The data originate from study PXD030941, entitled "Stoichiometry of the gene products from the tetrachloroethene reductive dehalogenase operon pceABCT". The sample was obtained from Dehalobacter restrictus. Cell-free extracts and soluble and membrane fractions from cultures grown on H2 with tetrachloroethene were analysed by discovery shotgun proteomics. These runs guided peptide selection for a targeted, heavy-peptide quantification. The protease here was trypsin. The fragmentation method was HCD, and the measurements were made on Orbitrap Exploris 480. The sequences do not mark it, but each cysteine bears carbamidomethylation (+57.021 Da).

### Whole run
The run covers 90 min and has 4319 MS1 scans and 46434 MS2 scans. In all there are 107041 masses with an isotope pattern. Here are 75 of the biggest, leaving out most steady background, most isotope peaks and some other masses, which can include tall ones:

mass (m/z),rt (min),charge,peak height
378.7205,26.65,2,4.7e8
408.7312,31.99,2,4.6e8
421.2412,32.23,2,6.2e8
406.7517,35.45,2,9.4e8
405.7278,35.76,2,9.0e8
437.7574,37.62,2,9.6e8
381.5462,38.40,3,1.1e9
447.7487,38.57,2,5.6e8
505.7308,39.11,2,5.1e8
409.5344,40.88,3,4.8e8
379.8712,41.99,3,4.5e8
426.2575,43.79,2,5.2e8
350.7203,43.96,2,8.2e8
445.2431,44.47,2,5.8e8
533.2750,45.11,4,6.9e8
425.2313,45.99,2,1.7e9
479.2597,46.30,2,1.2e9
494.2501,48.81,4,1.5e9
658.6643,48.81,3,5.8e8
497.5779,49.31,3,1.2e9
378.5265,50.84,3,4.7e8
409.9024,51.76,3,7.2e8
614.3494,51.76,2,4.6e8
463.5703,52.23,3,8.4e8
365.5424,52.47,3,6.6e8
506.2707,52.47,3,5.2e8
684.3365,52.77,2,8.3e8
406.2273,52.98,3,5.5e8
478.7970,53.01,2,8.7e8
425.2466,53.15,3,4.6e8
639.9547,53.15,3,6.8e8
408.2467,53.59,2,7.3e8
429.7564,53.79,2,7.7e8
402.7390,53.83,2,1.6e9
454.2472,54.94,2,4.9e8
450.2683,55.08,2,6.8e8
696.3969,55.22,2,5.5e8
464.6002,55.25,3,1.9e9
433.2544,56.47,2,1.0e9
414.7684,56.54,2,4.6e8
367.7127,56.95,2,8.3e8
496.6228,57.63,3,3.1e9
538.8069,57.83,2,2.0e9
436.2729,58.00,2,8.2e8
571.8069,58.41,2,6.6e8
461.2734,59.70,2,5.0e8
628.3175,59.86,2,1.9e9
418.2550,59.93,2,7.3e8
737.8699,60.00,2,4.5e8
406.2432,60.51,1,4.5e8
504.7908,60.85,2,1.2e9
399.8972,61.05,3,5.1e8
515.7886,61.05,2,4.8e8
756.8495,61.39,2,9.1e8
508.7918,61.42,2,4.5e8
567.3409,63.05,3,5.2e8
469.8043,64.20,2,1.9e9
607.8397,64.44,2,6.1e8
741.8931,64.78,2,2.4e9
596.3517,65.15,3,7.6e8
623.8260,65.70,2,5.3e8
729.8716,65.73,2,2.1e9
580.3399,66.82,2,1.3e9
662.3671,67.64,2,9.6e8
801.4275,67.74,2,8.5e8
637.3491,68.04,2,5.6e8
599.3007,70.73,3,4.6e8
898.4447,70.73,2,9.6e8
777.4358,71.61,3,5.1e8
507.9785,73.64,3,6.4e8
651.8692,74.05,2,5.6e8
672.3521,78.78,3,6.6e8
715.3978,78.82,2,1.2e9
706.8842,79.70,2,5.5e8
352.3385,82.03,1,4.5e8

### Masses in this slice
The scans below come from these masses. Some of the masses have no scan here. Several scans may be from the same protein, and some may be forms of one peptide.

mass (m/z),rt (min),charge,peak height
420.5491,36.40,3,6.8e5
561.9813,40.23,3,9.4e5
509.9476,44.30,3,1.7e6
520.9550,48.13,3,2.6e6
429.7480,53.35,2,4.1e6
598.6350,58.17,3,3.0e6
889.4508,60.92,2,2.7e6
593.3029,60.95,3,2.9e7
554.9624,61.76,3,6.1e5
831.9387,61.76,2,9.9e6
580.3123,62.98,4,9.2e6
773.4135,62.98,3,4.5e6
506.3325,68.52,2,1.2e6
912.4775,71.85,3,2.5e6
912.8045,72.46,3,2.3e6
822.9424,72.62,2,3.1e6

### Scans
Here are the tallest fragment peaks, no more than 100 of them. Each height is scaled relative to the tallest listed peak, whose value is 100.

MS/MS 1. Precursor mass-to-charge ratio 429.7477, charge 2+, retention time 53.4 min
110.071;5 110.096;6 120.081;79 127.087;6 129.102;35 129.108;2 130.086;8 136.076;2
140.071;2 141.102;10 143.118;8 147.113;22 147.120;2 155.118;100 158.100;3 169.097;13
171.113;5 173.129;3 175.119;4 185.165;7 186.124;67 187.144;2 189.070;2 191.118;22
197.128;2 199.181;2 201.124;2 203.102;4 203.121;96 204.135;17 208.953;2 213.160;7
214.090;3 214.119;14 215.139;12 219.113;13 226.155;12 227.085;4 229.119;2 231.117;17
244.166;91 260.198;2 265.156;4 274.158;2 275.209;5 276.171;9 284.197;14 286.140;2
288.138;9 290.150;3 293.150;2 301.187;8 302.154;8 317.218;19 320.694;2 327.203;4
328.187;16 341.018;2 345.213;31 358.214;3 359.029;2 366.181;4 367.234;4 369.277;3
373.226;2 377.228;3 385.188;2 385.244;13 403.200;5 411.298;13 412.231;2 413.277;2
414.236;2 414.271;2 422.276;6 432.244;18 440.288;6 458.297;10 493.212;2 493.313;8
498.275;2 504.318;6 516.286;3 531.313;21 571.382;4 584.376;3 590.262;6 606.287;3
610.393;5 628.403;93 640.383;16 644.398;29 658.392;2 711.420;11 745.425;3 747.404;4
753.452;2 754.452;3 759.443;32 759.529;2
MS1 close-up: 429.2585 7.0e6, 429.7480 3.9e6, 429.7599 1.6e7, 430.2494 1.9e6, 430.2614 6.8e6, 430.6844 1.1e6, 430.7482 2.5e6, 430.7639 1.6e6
Assignment: FAFAFKK
Confidence: 0.90
Source protein: MBL fold metallo-hydrolase (GQ588_08955, A0A857DJT1)
Labelled peaks: 120.081 (immonium F); 129.102 (y1-H2O+); 130.086 (y1-NH3+); 147.113 (y1+); 191.118 (a2+); 219.113 (b2+); 275.209 (y2+); 320.694 (y5++); 366.181 (b3+); 422.276 (y3+); 493.313 (y4+); 640.383 (y5+); 711.420 (y6+)
Likely also present: NVIVDLGK (2+, m/z 429.26): 204.135 (y2+); 214.119 (b2+); 317.218 (y3+); 327.203 (b3+); 432.244 (y4+); 531.313 (y5+); 644.398 (y6+)

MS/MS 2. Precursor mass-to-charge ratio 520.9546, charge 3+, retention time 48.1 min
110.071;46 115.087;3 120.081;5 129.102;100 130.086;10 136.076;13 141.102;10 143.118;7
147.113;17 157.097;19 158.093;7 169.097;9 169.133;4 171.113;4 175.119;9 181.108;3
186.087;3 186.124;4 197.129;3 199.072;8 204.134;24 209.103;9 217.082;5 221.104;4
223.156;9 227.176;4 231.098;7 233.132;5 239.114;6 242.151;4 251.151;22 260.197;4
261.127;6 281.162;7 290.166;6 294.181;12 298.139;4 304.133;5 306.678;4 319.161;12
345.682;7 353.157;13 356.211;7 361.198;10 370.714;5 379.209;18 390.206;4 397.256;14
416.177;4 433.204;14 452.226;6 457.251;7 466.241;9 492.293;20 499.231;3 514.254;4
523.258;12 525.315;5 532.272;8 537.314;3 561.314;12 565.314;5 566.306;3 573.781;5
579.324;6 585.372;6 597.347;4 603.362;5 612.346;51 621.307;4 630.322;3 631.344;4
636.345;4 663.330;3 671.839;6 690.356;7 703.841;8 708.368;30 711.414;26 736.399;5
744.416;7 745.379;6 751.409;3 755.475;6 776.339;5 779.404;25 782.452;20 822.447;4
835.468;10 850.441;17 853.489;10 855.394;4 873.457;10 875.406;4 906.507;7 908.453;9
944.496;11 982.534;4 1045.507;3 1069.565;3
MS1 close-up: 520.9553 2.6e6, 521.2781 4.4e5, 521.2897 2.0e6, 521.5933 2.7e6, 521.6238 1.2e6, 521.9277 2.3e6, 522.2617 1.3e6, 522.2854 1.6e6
Assignment: HLQISEAAVSQHIK
Confidence: 0.99
Source protein: Metalloregulator ArsR/SmtB family transcription factor (GQ588_12115, A0A857DKJ9)
Labelled peaks: 110.071 (immonium H); 129.102 (y1-H2O+); 130.086 (y1-NH3+); 143.118 (AV-CO internal); 147.113 (y1+); 171.113 (AV internal); 199.072 (SE-H2O internal); 217.082 (SE internal); 223.156 (a2+); 242.151 (LQ internal); 251.151 (b2+); 260.197 (y2+); 281.162 (b5-H2O++); 290.166 (b5++); 306.678 (y5++); 345.682 (b6-H2O++); 353.157 (SQH internal); 356.211 (y6++); 361.198 (b3-H2O+); 379.209 (b3+); 390.206 (b7++); 397.256 (y3+); 452.226 (VSQH internal); 466.241 (SQHI internal); 492.293 (b4+); 525.315 (y4+); 561.314 (b5-H2O+); 579.324 (b5+); 612.346 (y5+); 690.356 (b6-H2O+); 708.368 (b6+); 711.414 (y6+); 751.409 (a7+); 779.404 (b7+); 782.452 (y7+); 822.447 (a8+); 850.441 (b8+); 853.489 (y8+); 982.534 (y9+); 1069.565 (y10+)

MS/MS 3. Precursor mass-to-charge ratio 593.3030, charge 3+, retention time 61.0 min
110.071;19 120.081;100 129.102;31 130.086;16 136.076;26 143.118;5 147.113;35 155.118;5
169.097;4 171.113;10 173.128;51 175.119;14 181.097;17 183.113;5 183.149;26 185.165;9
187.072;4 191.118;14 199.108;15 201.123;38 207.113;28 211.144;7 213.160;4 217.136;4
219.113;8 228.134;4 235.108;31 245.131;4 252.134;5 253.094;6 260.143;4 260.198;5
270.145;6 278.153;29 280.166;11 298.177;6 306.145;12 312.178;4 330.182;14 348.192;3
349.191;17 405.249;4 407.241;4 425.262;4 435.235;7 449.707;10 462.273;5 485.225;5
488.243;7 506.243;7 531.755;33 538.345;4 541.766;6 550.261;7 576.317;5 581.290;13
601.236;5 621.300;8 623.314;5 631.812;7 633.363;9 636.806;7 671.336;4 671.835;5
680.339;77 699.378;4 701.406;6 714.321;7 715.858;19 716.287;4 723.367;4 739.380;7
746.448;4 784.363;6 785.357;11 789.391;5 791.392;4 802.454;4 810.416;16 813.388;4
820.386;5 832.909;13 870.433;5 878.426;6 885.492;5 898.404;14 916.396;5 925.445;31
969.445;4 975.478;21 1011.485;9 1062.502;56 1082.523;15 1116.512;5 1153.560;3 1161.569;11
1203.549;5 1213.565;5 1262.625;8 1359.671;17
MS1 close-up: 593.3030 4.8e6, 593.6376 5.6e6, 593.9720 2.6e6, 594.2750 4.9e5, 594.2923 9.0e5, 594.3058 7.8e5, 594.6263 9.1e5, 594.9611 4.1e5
Assignment: ISFAPTVHDAYNLAMK
Confidence: 0.99
Source protein: MBL fold metallo-hydrolase (GQ588_08955, A0A857DJT1)
Labelled peaks: 110.071 (immonium H); 120.081 (immonium F); 129.102 (y1-H2O+); 130.086 (y1-NH3+); 136.076 (immonium Y); 147.113 (y1+); 169.097 (AP internal); 171.113 (PT-CO internal); 173.128 (a2+); 181.097 (PT-H2O internal); 183.113 (b2-H2O+); 187.072 (DA internal); 191.118 (FA-CO internal); 199.108 (PT internal); 201.123 (b2+); 207.113 (SF-CO internal); 219.113 (FA internal); 228.134 (NL internal); 235.108 (SF internal); 252.134 (APT-H2O internal); 253.094 (HD internal); 260.143 (y2-H2O+); 270.145 (APT internal); 278.153 (y2+); 280.166 (PTV-H2O internal); 298.177 (PTV internal); 306.145 (SFA internal); 330.182 (b3-H2O+); 348.192 (b3+); 349.191 (y3+); 435.235 (PTVH internal); 462.273 (y4+); 531.755 (y9++); 550.261 (PTVHD internal); 576.317 (y5+); 581.290 (y10++); 621.300 (PTVHDA internal); 631.812 (y11++); 671.336 (y12-H2O++); 671.835 (y12-H2O++ isotope); 680.339 (y12++); 715.858 (y13++); 739.380 (y6+); 789.391 (y14++); 810.416 (y7+); 832.909 (y15++); 925.445 (y8+); 1062.502 (y9+); 1161.569 (y10+); 1262.625 (y11+); 1359.671 (y12+)

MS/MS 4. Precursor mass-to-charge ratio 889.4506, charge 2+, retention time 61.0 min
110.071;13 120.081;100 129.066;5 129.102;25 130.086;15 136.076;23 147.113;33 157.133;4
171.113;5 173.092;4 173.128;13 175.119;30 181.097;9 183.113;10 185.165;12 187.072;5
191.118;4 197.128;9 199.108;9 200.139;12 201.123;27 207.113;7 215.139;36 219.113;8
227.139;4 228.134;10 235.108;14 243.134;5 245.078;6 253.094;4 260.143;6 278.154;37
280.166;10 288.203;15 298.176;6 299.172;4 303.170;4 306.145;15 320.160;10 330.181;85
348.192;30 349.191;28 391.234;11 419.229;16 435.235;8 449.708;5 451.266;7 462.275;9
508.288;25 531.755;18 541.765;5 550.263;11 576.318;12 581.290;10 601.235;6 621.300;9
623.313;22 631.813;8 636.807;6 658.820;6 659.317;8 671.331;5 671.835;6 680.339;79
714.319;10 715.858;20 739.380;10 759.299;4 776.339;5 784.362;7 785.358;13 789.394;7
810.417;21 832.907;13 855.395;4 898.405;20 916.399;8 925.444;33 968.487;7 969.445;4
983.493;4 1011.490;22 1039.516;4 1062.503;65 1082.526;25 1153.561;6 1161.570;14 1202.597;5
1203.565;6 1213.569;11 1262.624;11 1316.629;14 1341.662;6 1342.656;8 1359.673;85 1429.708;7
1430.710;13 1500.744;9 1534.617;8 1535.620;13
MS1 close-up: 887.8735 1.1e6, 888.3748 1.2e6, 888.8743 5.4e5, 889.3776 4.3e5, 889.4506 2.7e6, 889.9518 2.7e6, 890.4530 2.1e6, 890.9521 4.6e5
The same neutral mass as scan 3, in a different charge state and at about the same time. The peaks in common include scan 3's y10++, y11+, y11++, y12+, y12++, y13++, y14++ and y15++.
Assignment: ISFAPTVHDAYNLAMK
Confidence: 0.99
Source protein: MBL fold metallo-hydrolase (GQ588_08955, A0A857DJT1)
Labelled peaks: 110.071 (immonium H); 120.081 (immonium F); 129.102 (y1-H2O+); 130.086 (y1-NH3+); 136.076 (immonium Y); 147.113 (y1+); 171.113 (PT-CO internal); 173.128 (a2+); 181.097 (PT-H2O internal); 183.113 (b2-H2O+); 187.072 (DA internal); 191.118 (FA-CO internal); 199.108 (PT internal); 200.139 (NL-CO internal); 201.123 (b2+); 207.113 (SF-CO internal); 219.113 (FA internal); 228.134 (NL internal); 235.108 (SF internal); 253.094 (HD internal); 260.143 (y2-H2O+); 278.154 (y2+); 280.166 (PTV-H2O internal); 298.176 (PTV internal); 299.172 (NLA internal); 306.145 (SFA internal); 330.181 (b3-H2O+); 348.192 (b3+); 349.191 (y3+); 391.234 (a4+); 419.229 (b4+); 435.235 (PTVH internal); 462.275 (y4+); 531.755 (y9++); 550.263 (PTVHD internal); 576.318 (y5+); 581.290 (y10++); 621.300 (PTVHDA internal); 631.813 (y11++); 658.820 (b12++); 659.317 (b12++ isotope); 671.331 (y12-H2O++); 671.835 (y12-H2O++ isotope); 680.339 (y12++); 715.858 (y13++); 739.380 (y6+); 789.394 (y14++); 810.417 (y7+); 832.907 (y15++); 925.444 (y8+); 968.487 (b9+); 1039.516 (b10+); 1062.503 (y9+); 1161.570 (y10+); 1262.624 (y11+); 1316.629 (b12+); 1341.662 (y12-H2O+); 1342.656 (y12-NH3+); 1359.673 (y12+); 1429.708 (b13+); 1430.710 (y13+); 1500.744 (b14+)

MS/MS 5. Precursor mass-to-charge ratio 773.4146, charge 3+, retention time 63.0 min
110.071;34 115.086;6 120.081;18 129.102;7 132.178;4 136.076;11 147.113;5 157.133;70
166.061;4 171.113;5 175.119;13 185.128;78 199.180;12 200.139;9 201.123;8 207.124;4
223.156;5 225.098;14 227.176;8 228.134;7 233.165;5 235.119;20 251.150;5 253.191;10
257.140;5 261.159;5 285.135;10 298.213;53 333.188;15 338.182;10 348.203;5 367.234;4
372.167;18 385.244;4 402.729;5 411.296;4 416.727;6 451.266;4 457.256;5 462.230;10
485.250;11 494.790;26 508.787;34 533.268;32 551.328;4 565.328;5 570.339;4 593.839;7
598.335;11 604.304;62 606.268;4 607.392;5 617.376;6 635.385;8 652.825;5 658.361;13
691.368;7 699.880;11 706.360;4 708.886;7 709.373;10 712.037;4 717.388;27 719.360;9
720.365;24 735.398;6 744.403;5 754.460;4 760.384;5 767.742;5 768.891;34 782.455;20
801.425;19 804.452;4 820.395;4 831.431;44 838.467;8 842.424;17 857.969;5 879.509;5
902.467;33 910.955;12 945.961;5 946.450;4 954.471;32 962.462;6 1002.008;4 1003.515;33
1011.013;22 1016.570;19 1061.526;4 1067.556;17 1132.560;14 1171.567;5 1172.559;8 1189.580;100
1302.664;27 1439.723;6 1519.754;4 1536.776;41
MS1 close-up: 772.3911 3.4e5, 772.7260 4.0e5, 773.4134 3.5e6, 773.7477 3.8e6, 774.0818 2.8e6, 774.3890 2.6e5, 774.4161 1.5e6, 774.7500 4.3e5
Assignment: ALLLSHFPHIGETANLAAEASR
Confidence: 0.99
Source protein: MBL fold metallo-hydrolase (GQ588_08955, A0A857DJT1)
Labelled peaks: 110.071 (immonium H); 120.081 (immonium F); 157.133 (a2+); 171.113 (IG internal); 175.119 (y1+); 185.128 (b2+); 199.180 (LL-CO internal); 200.139 (NL-CO internal); 201.123 (LS internal); 207.124 (PH-CO internal); 223.156 (HI-CO internal); 225.098 (SH internal); 227.176 (LL internal); 228.134 (NL internal); 235.119 (PH internal); 251.150 (HI internal); 257.140 (HF-CO internal); 285.135 (HF internal); 298.213 (b3+); 333.188 (y3+); 338.182 (LSH internal); 348.203 (PHI internal); 372.167 (SHF internal); 411.296 (b4+); 451.266 (LLSH internal); 462.230 (y4+); 485.250 (LSHF internal); 508.787 (b9++); 533.268 (y5+); 565.328 (b10++); 593.839 (b11++); 604.304 (y6+); 607.392 (a6+); 617.376 (b6-H2O+); 635.385 (b6+); 658.361 (b12++); 699.880 (b13-H2O++); 708.886 (b13++); 712.037 (y20+++); 717.388 (y7+); 720.365 (y14++); 735.398 (b14-H2O++); 744.403 (b14++); 754.460 (a7+); 760.384 (y15-NH3++); 767.742 (p-NH3+++); 768.891 (y15++); 782.455 (b7+); 801.425 (b15++); 831.431 (y8+); 842.424 (y16++); 857.969 (b16++); 879.509 (b8+); 902.467 (y9+); 910.955 (y17++); 945.961 (y18-NH3++); 954.471 (y18++); 1002.008 (y19-H2O++); 1003.515 (y10+); 1011.013 (y19++); 1016.570 (b9+); 1067.556 (y20++); 1132.560 (y11+); 1171.567 (y12-H2O+); 1172.559 (y12-NH3+); 1189.580 (y12+); 1302.664 (y13+); 1439.723 (y14+); 1519.754 (y15-NH3+); 1536.776 (y15+)

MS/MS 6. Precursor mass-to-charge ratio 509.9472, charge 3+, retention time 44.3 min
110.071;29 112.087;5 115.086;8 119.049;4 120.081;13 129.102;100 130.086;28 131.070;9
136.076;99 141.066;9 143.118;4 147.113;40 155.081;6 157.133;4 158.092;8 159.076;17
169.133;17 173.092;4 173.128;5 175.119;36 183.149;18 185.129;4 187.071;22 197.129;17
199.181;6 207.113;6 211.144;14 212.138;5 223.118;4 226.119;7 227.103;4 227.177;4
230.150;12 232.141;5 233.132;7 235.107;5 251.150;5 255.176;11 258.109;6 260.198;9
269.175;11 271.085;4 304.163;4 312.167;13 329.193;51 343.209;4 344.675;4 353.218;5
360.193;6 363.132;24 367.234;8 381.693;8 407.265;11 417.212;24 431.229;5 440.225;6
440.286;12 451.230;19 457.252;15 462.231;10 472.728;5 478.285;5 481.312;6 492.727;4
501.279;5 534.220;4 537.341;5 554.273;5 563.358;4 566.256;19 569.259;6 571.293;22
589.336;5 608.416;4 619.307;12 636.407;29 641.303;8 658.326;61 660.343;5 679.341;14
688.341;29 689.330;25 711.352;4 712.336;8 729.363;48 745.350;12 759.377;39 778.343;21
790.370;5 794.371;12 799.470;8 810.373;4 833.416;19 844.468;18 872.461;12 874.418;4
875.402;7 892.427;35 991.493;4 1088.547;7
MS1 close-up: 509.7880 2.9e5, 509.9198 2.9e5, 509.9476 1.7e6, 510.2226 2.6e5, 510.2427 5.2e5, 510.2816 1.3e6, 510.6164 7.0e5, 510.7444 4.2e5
Assignment: TKPLPVYASNQPGR
Confidence: 0.98
Source protein: MBL fold metallo-hydrolase (GQ588_08955, A0A857DJT1)
Labelled peaks: 112.087 (immonium R-NH3); 136.076 (immonium Y); 158.092 (y1-NH3+); 175.119 (y1+); 212.138 (b2-H2O+); 230.150 (b2+); 232.141 (y2+); 269.175 (b5++); 312.167 (y3-NH3+); 329.193 (y3+); 360.193 (PVY internal); 407.265 (PLPV internal); 431.229 (PVYA internal); 440.225 (y4-NH3+); 440.286 (b4+); 457.252 (y4+); 537.341 (b5+); 554.273 (y5-NH3+); 571.293 (y5+); 608.416 (a6+); 636.407 (b6+); 641.303 (y6-NH3+); 658.326 (y6+); 711.352 (y7-H2O+); 712.336 (y7-NH3+); 729.363 (y7+); 799.470 (b7+); 874.418 (y8-H2O+); 875.402 (y8-NH3+); 892.427 (y8+); 991.493 (y9+); 1088.547 (y10+)

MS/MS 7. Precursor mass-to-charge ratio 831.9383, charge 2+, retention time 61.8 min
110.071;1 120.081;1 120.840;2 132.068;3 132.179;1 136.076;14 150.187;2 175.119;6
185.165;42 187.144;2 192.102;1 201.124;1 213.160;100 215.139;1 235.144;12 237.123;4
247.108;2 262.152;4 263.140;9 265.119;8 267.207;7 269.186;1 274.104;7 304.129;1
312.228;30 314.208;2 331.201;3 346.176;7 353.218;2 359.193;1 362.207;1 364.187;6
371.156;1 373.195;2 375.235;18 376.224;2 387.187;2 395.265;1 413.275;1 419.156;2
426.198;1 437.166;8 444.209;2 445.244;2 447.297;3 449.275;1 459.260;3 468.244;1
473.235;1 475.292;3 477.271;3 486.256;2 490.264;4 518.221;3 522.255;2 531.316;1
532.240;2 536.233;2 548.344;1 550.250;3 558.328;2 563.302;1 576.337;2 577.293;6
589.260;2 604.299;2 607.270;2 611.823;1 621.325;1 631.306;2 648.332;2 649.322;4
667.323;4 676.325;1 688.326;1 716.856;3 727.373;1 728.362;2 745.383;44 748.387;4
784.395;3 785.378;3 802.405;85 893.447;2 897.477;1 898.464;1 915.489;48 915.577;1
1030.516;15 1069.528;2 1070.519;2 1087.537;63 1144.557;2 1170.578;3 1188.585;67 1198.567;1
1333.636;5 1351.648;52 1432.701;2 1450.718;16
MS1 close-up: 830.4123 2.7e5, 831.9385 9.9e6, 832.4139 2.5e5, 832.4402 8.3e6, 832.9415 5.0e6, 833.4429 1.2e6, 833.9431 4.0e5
Assignment: VLVYTGDLGPASDLSR
Confidence: 0.99
Source protein: MBL fold metallo-hydrolase (GQ588_08955, A0A857DJT1)
Labelled peaks: 136.076 (immonium Y); 175.119 (y1+); 185.165 (a2+); 201.124 (LS internal); 213.160 (b2+); 235.144 (VY-CO internal); 237.123 (YT-CO internal); 247.108 (YT-H2O internal); 262.152 (y2+); 263.140 (VY internal); 265.119 (YT internal); 274.104 (TGD internal); 312.228 (b3+); 346.176 (VYT-H2O internal); 364.187 (VYT internal); 371.156 (PASD internal); 375.235 (y3+); 376.224 (LVY internal); 387.187 (TGDL internal); 437.166 (YTGD internal); 447.297 (a4+); 473.235 (y4-NH3+); 475.292 (b4+); 477.271 (LVYT internal); 490.264 (y4+); 548.344 (a5+); 558.328 (b5-H2O+); 576.337 (b5+); 577.293 (y5+); 631.306 (y6-NH3+); 648.332 (y6+); 667.323 (y13-H2O++); 676.325 (y13++); 716.856 (y14-H2O++); 727.373 (y7-H2O+); 728.362 (y7-NH3+); 745.383 (y7+); 748.387 (b7+); 784.395 (y8-H2O+); 785.378 (y8-NH3+); 802.405 (y8+); 897.477 (y9-H2O+); 898.464 (y9-NH3+); 915.489 (y9+); 1030.516 (y10+); 1069.528 (y11-H2O+); 1070.519 (y11-NH3+); 1087.537 (y11+); 1170.578 (y12-H2O+); 1188.585 (y12+); 1333.636 (y13-H2O+); 1351.648 (y13+); 1432.701 (y14-H2O+); 1450.718 (y14+)

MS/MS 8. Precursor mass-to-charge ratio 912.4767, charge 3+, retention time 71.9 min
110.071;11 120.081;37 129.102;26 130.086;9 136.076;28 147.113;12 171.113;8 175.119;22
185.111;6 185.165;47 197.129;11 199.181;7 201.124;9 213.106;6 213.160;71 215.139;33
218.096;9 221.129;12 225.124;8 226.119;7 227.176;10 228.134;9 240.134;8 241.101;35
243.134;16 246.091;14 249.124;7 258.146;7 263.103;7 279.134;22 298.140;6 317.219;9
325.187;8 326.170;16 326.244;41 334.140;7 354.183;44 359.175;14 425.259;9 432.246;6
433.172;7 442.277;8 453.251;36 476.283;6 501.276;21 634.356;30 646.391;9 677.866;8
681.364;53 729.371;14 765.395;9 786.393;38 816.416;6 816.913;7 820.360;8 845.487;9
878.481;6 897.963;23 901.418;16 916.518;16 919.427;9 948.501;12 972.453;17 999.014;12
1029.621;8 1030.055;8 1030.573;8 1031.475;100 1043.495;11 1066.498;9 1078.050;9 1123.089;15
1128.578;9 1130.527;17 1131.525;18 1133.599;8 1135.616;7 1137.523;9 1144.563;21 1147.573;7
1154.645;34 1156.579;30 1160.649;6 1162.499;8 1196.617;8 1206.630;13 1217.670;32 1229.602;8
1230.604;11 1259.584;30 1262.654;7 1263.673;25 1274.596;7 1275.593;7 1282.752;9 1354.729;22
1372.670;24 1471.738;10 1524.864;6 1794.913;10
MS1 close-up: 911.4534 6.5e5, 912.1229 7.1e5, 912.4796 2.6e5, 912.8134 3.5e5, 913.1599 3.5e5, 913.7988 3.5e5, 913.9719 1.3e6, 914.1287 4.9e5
Assignment: ELTFGEYSNGIEIKPDAVLNLDGLK
Confidence: 0.90
Source protein: MBL fold metallo-hydrolase (GQ588_08955, A0A857DJT1)
Labelled peaks: 120.081 (immonium F); 129.102 (y1-H2O+); 130.086 (y1-NH3+); 136.076 (immonium Y); 147.113 (y1+); 215.139 (a2+); 225.124 (b2-H2O+); 243.134 (b2+); 317.219 (y3+); 326.170 (b3-H2O+); 432.246 (y4+); 1030.055 (y19++); 1123.089 (y21++); 1154.645 (y11+); 1196.617 (y22++); 1229.602 (b23-H2O++); 1524.864 (y14+)

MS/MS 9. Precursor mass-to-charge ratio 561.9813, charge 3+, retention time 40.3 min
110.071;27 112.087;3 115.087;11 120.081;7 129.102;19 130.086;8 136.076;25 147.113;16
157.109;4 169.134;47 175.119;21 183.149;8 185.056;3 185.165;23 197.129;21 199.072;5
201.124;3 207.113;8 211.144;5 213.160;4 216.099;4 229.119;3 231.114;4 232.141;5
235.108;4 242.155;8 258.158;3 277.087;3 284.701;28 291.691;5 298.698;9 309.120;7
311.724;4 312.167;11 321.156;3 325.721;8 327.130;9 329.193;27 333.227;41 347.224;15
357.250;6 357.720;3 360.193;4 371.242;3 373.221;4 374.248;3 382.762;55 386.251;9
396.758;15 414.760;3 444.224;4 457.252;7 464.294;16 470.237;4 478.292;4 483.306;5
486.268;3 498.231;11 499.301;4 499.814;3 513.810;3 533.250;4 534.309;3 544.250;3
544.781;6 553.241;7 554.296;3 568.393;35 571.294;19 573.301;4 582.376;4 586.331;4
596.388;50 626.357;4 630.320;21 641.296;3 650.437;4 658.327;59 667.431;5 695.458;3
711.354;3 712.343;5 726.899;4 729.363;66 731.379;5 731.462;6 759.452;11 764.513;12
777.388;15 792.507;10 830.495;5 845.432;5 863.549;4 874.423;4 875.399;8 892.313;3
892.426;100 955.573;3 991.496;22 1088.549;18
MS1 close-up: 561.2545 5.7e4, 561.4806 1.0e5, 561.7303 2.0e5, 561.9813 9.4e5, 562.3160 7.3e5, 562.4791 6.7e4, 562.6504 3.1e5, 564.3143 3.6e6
Compared with scan 6, this peptide measures about 156.10 Da heavier. The peaks in common include that scan's y3+, y4+, y5+, y6+, y7+, y8+, y9+ and y10+. Moved by the same mass, divided by the ion's charge: that scan's b2+ to 386.251 (b3+ here), b4+ to 596.388 (b5+ here), b5++ to 347.224 (b6++ here), b6+ to 792.507 (b7+ here), b7+ to 955.573 (b8+ here).
Assignment: RTKPLPVYASNQPGR
Confidence: 0.99
Source protein: MBL fold metallo-hydrolase (GQ588_08955, A0A857DJT1)
Labelled peaks: 112.087 (immonium R-NH3); 136.076 (immonium Y); 157.109 (y1-H2O+); 169.134 (PV-CO internal); 175.119 (y1+); 183.149 (PL-CO internal); 197.129 (PV internal); 207.113 (YA-CO internal); 211.144 (PL internal); 232.141 (y2+); 235.108 (YA internal); 242.155 (b4++); 258.158 (b2+); 298.698 (b5++); 312.167 (y3-NH3+); 321.156 (y6-NH3++); 329.193 (y3+); 347.224 (b6++); 360.193 (PVY internal); 386.251 (b3+); 396.758 (b7++); 457.252 (y4+); 478.292 (b8++); 483.306 (b4+); 513.810 (b9++); 544.781 (y10++); 568.393 (a5+); 571.294 (y5+); 596.388 (b5+); 641.296 (y6-NH3+); 658.327 (y6+); 711.354 (y7-H2O+); 712.343 (y7-NH3+); 726.899 (b13++); 729.363 (y7+); 764.513 (a7+); 792.507 (b7+); 874.423 (y8-H2O+); 875.399 (y8-NH3+); 892.426 (y8+); 955.573 (b8+); 991.496 (y9+); 1088.549 (y10+)

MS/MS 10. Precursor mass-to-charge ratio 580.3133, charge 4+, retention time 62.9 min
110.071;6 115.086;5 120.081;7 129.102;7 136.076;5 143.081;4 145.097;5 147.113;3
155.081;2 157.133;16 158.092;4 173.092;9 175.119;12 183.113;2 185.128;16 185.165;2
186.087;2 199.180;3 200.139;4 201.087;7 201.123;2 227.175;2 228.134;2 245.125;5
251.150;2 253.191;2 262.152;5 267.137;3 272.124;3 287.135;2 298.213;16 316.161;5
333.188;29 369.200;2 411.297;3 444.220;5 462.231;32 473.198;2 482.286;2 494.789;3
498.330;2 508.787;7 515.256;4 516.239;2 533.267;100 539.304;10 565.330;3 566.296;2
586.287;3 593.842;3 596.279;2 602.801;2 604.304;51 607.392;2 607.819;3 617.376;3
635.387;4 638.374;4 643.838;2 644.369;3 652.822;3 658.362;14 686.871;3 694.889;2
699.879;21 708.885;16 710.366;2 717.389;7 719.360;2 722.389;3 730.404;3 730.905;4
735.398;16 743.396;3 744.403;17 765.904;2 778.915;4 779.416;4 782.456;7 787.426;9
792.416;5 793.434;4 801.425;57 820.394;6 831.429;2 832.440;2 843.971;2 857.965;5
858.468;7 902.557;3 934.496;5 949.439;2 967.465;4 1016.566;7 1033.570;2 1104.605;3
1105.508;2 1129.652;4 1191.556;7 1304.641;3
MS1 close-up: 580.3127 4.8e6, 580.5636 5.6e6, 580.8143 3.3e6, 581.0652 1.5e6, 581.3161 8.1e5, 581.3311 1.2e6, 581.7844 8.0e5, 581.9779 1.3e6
Same neutral mass as scan 5, in a different charge state and at about the same time. Recurring here: scan 5's b16++, y1+, y3+, y4+, y5+, y6+, y7+ and y8+.
Assignment: ALLLSHFPHIGETANLAAEASR
Confidence: 0.99
Source protein: MBL fold metallo-hydrolase (GQ588_08955, A0A857DJT1)
Labelled peaks: 110.071 (immonium H); 115.086 (AA-CO internal); 120.081 (immonium F); 143.081 (AA internal); 145.097 (TA-CO internal); 155.081 (TA-H2O internal); 157.133 (a2+); 158.092 (y1-NH3+); 173.092 (TA internal); 175.119 (y1+); 183.113 (LS-H2O internal); 185.128 (b2+); 186.087 (AN internal); 199.180 (LL-CO internal); 200.139 (NL-CO internal); 201.087 (AE internal); 201.123 (LS internal); 227.175 (LL internal); 228.134 (NL internal); 245.125 (y2-NH3+); 251.150 (HI internal); 262.152 (y2+); 267.137 (y5++); 272.124 (AAE internal); 287.135 (TAN internal); 298.213 (b3+); 316.161 (y3-NH3+); 333.188 (y3+); 411.297 (b4+); 444.220 (y4-H2O+); 462.231 (y4+); 498.330 (b5+); 508.787 (b9++); 515.256 (y5-H2O+); 516.239 (y5-NH3+); 533.267 (y5+); 565.330 (b10++); 593.842 (b11++); 604.304 (y6+); 607.392 (a6+); 617.376 (b6-H2O+); 635.387 (b6+); 658.362 (b12++); 699.879 (b13-H2O++); 708.885 (b13++); 717.389 (y7+); 735.398 (b14-H2O++); 744.403 (b14++); 782.456 (b7+); 792.416 (b15-H2O++); 801.425 (b15++); 831.429 (y8+); 857.965 (b16++); 858.468 (b16++ isotope); 1016.566 (b9+); 1129.652 (b10+)

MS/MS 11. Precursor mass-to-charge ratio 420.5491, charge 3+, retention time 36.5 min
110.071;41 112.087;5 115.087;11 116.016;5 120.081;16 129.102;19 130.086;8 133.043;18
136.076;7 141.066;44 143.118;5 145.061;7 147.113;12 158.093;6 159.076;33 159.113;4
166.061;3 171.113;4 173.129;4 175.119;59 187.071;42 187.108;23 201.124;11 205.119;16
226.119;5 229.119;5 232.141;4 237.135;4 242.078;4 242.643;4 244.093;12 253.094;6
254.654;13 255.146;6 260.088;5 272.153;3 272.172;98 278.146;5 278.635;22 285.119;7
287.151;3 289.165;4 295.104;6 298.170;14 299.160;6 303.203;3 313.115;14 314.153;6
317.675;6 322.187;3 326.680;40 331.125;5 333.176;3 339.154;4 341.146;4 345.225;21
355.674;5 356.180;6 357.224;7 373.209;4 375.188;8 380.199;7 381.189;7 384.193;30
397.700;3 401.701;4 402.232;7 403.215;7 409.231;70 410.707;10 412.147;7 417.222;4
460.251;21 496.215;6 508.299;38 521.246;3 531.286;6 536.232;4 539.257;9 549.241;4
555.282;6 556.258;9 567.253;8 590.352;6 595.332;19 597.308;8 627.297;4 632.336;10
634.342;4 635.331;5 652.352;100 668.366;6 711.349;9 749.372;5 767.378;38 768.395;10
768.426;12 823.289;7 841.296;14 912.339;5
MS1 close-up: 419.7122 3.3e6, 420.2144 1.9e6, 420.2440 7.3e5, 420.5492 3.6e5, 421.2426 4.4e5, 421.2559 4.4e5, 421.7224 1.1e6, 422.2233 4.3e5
Assignment: FRHDATADIGR at M+1
Confidence: 0.99
Source protein: LytR family transcriptional regulator (GQ588_03455, A0A857DER8)
Labelled peaks: 110.071 (immonium H); 112.087 (immonium R-NH3); 120.081 (immonium F); 158.093 (y1-NH3+); 175.119 (y1+); 232.141 (y2+); 278.635 (b4++); 287.151 (b2-NH3+); 314.153 (b5++); 345.225 (y3+); 355.674 (b6-H2O++); 460.251 (y4+); 531.286 (y5+); 556.258 (b4+); 627.297 (b5+); 632.336 (y6+)

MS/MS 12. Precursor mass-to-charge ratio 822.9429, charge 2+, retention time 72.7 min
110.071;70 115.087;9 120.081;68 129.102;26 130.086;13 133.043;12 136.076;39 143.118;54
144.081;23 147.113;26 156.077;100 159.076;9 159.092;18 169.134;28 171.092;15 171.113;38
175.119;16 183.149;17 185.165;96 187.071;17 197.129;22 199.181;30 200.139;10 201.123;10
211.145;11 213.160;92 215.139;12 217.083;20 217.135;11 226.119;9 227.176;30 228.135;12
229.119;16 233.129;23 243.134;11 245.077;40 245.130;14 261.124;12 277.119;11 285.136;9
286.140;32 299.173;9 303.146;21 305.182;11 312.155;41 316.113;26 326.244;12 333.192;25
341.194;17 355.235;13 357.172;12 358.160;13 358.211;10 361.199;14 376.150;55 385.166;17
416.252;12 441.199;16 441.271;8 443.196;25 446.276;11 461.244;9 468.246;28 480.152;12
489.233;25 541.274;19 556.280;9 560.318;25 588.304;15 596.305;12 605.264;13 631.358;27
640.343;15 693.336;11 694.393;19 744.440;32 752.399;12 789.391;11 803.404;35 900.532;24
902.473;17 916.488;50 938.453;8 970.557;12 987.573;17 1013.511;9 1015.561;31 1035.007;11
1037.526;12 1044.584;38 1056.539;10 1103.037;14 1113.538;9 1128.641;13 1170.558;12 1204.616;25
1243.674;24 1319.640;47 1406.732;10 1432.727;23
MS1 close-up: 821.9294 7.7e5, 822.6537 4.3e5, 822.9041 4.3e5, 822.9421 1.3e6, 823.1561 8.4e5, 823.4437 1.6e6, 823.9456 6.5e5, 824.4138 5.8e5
Assignment: VLLDCGSGVLANLWK
Confidence: 0.99
Source protein: MBL fold metallo-hydrolase (GQ588_08955, A0A857DJT1)
Labelled peaks: 129.102 (y1-H2O+); 130.086 (y1-NH3+); 133.043 (immonium C(cam)); 147.113 (y1+); 159.092 (immonium W); 185.165 (a2+); 213.160 (b2+); 299.173 (LAN internal); 326.244 (b3+); 333.192 (y2+); 441.271 (b4+); 446.276 (y3+); 560.318 (y4+); 631.358 (y5+); 744.440 (y6+); 900.532 (y8+); 1044.584 (y10+); 1204.616 (y11+); 1319.640 (y12+); 1432.727 (y13+)

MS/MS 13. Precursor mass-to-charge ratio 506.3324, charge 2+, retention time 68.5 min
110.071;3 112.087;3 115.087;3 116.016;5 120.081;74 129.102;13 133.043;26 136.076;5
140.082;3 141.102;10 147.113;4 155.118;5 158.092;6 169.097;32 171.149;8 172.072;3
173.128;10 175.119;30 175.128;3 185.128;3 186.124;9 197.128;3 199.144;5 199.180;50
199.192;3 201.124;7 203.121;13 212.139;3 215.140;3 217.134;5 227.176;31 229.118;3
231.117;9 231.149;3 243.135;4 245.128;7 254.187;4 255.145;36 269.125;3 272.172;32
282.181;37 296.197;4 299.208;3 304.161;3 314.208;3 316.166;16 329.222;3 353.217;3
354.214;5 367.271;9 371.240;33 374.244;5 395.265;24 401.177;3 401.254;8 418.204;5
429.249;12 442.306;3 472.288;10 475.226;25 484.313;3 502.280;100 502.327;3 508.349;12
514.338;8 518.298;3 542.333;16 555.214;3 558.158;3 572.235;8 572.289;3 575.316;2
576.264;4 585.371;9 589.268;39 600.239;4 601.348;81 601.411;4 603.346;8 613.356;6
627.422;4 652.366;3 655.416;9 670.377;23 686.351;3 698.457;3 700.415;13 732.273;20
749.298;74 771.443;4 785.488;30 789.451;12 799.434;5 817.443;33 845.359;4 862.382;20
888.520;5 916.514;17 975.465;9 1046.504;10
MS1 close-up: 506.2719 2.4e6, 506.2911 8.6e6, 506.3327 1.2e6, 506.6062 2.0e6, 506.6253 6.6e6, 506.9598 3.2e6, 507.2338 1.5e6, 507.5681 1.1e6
Assignment: LISLLSIPR
Confidence: 0.99
Source protein: LytR family transcriptional regulator (GQ588_03455, A0A857DER8)
Labelled peaks: 112.087 (immonium R-NH3); 158.092 (y1-NH3+); 175.119 (y1+); 199.180 (a2+); 227.176 (b2+); 255.145 (y2-NH3+); 272.172 (y2+); 296.197 (b3-H2O+); 314.208 (b3+); 472.288 (y4+); 585.371 (y5+); 698.457 (y6+); 785.488 (y7+)
Likely also present: ILFPALICNGNER (3+, m/z 506.27): 304.161 (y2+); 374.244 (b3+); 418.204 (y3+); 475.226 (y4+); 542.333 (b5+); 589.268 (y5+); 655.416 (b6+); 749.298 (y6+); 862.382 (y7+); 975.465 (y8+); 1046.504 (y9+)

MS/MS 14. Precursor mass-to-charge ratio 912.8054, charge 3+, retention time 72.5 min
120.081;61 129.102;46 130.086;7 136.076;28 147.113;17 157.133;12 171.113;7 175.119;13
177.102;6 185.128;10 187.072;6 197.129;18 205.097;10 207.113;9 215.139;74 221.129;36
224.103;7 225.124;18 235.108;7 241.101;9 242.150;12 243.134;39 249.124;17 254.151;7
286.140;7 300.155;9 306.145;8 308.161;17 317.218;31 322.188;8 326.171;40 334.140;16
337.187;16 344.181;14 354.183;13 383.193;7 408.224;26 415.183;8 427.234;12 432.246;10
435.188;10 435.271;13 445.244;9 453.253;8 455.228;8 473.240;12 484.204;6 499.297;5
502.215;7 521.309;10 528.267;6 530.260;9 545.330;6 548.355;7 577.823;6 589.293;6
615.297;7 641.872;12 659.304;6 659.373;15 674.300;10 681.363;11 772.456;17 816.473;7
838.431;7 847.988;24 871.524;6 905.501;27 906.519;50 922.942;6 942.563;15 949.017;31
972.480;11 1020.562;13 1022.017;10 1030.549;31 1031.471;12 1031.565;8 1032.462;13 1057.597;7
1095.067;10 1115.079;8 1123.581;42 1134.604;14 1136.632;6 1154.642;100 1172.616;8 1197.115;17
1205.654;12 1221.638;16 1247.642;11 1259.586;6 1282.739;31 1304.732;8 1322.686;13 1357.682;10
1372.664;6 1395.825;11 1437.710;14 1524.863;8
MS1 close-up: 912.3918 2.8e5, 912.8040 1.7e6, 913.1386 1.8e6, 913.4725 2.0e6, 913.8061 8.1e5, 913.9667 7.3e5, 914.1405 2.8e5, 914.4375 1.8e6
Against scan 8, this peptide measures about 0.99 Da heavier. Recurring here: that scan's b2+, y1+, y3+, y4+, y11+ and y14+. Shifted by that mass, divided by the ion's charge: scan 8's y19++ to 1030.549, y21++ to 1123.581, y22++ to 1197.115.
Assignment: ELTFGEYSN[Deamidated]GIEIKPDAVLNLDGLK
Confidence: 0.99
Source protein: MBL fold metallo-hydrolase (GQ588_08955, A0A857DJT1)
Labelled peaks: 120.081 (immonium F); 129.102 (y1-H2O+); 130.086 (y1-NH3+); 136.076 (immonium Y); 147.113 (y1+); 171.113 (GI internal); 177.102 (FG-CO internal); 187.072 (GE internal); 205.097 (FG internal); 215.139 (a2+); 221.129 (TF-CO internal); 225.124 (b2-H2O+); 243.134 (b2+); 249.124 (TF internal); 286.140 (N[Deamidated]GI internal); 300.155 (GIE internal); 306.145 (TFG internal); 317.218 (y3+); 326.171 (b3-H2O+); 334.140 (FGE internal); 344.181 (b3+); 383.193 (PDAV internal); 415.183 (N[Deamidated]GIE internal); 432.246 (y4+); 435.188 (TFGE internal); 473.240 (b4-H2O+); 530.260 (b5-H2O+); 545.330 (y5+); 577.823 (y11++); 641.872 (y12++); 659.304 (b6-H2O+); 659.373 (y6+); 772.456 (y7+); 847.988 (y16++); 871.524 (y8+); 905.501 (y17++); 942.563 (y9+); 949.017 (y18++); 1030.549 (y19++); 1057.597 (y10+); 1095.067 (y20++); 1123.581 (y21++); 1136.632 (y11-H2O+); 1154.642 (y11+); 1197.115 (y22++); 1247.642 (y23++); 1282.739 (y12+); 1395.825 (y13+); 1524.863 (y14+)

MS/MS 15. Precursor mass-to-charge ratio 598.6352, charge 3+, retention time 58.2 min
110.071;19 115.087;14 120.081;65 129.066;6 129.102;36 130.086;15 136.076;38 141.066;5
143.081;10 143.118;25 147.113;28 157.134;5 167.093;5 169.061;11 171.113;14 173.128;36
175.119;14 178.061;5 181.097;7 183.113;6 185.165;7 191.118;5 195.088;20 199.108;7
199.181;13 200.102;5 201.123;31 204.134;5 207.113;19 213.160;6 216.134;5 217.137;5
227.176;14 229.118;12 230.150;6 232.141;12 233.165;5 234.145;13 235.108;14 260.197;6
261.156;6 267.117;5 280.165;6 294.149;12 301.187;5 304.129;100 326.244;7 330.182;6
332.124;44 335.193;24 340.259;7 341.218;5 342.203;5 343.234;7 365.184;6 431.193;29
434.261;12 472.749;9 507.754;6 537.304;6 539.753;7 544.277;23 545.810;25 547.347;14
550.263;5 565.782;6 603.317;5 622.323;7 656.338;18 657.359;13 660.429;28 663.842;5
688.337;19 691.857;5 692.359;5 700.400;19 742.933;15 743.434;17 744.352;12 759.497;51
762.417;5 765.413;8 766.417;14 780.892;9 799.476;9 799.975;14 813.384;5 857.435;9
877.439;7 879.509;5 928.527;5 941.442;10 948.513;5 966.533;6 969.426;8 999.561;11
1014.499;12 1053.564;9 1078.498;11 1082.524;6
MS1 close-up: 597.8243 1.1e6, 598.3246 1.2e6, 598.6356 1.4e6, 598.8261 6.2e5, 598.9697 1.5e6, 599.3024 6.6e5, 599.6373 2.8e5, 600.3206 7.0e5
Against scan 3, this peptide measures about 16.00 Da heavier. Recurring here: that scan's b2+ and y1+. Shifted by that mass, divided by the ion's charge: scan 3's y2+ to 294.149, y3+ to 365.184, y8+ to 941.442, y9+ to 1078.498, y9++ to 539.753.
Assignment: ISFAPTVHDAYNLAM[Oxidation]K
Confidence: 0.90
Source protein: MBL fold metallo-hydrolase (GQ588_08955, A0A857DJT1)
Labelled peaks: 110.071 (immonium H); 120.081 (immonium F); 129.102 (y1-H2O+); 130.086 (y1-NH3+); 136.076 (immonium Y); 147.113 (y1+); 173.128 (a2+); 183.113 (b2-H2O+); 201.123 (b2+); 230.150 (y2-CH4SO+); 294.149 (y2+); 301.187 (y3-CH4SO+); 330.182 (b3-H2O+); 365.184 (y3+); 507.754 (y9-CH4SO++); 539.753 (y9++); 550.263 (PTVHD internal); 656.338 (y12-CH4SO++); 688.337 (y12++); 762.417 (y7-CH4SO+); 877.439 (y8-CH4SO+); 941.442 (y8+); 1014.499 (y9-CH4SO+); 1078.498 (y9+)

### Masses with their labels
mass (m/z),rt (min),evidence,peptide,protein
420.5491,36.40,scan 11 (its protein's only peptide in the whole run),FRHDATADIGR at M+1,LytR family transcriptional regulator (A0A857DER8) (rests on one peptide)
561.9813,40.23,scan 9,RTKPLPVYASNQPGR,MBL fold metallo-hydrolase (A0A857DJT1)
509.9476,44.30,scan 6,TKPLPVYASNQPGR,MBL fold metallo-hydrolase (A0A857DJT1)
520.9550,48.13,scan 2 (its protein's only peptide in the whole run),HLQISEAAVSQHIK,Metalloregulator ArsR/SmtB family transcription factor (A0A857DKJ9) (rests on one peptide)
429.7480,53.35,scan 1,FAFAFKK,MBL fold metallo-hydrolase (A0A857DJT1)
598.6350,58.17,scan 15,ISFAPTVHDAYNLAM[Oxidation]K,MBL fold metallo-hydrolase (A0A857DJT1)
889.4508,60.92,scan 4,ISFAPTVHDAYNLAMK,MBL fold metallo-hydrolase (A0A857DJT1)
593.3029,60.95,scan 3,ISFAPTVHDAYNLAMK,MBL fold metallo-hydrolase (A0A857DJT1)
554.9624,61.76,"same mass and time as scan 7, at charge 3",VLVYTGDLGPASDLSR,MBL fold metallo-hydrolase (A0A857DJT1)
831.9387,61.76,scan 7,VLVYTGDLGPASDLSR,MBL fold metallo-hydrolase (A0A857DJT1)
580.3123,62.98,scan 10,ALLLSHFPHIGETANLAAEASR,MBL fold metallo-hydrolase (A0A857DJT1)
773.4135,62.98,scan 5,ALLLSHFPHIGETANLAAEASR,MBL fold metallo-hydrolase (A0A857DJT1)
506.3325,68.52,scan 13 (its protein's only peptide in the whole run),LISLLSIPR,LytR family transcriptional regulator (A0A857DER8) (rests on one peptide)
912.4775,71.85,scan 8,ELTFGEYSNGIEIKPDAVLNLDGLK,MBL fold metallo-hydrolase (A0A857DJT1)
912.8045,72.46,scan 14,ELTFGEYSN[Deamidated]GIEIKPDAVLNLDGLK,MBL fold metallo-hydrolase (A0A857DJT1)
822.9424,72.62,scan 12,VLLDCGSGVLANLWK,MBL fold metallo-hydrolase (A0A857DJT1)

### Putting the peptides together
- Scans 1, 3, 4, 5, 6, 7, 8, 9, 10, 12, 14 and 15: 8 peptides of MBL fold metallo-hydrolase (GQ588_08955, A0A857DJT1). These scans cover residues 31-45, 77-98, 101-141, 148-163 and 205-226 of its 243 residues.
- Scans 11 and 13: 2 peptides of LytR family transcriptional regulator (GQ588_03455, A0A857DER8). These scans cover residues 95-103 and 203-213 of its 528 residues.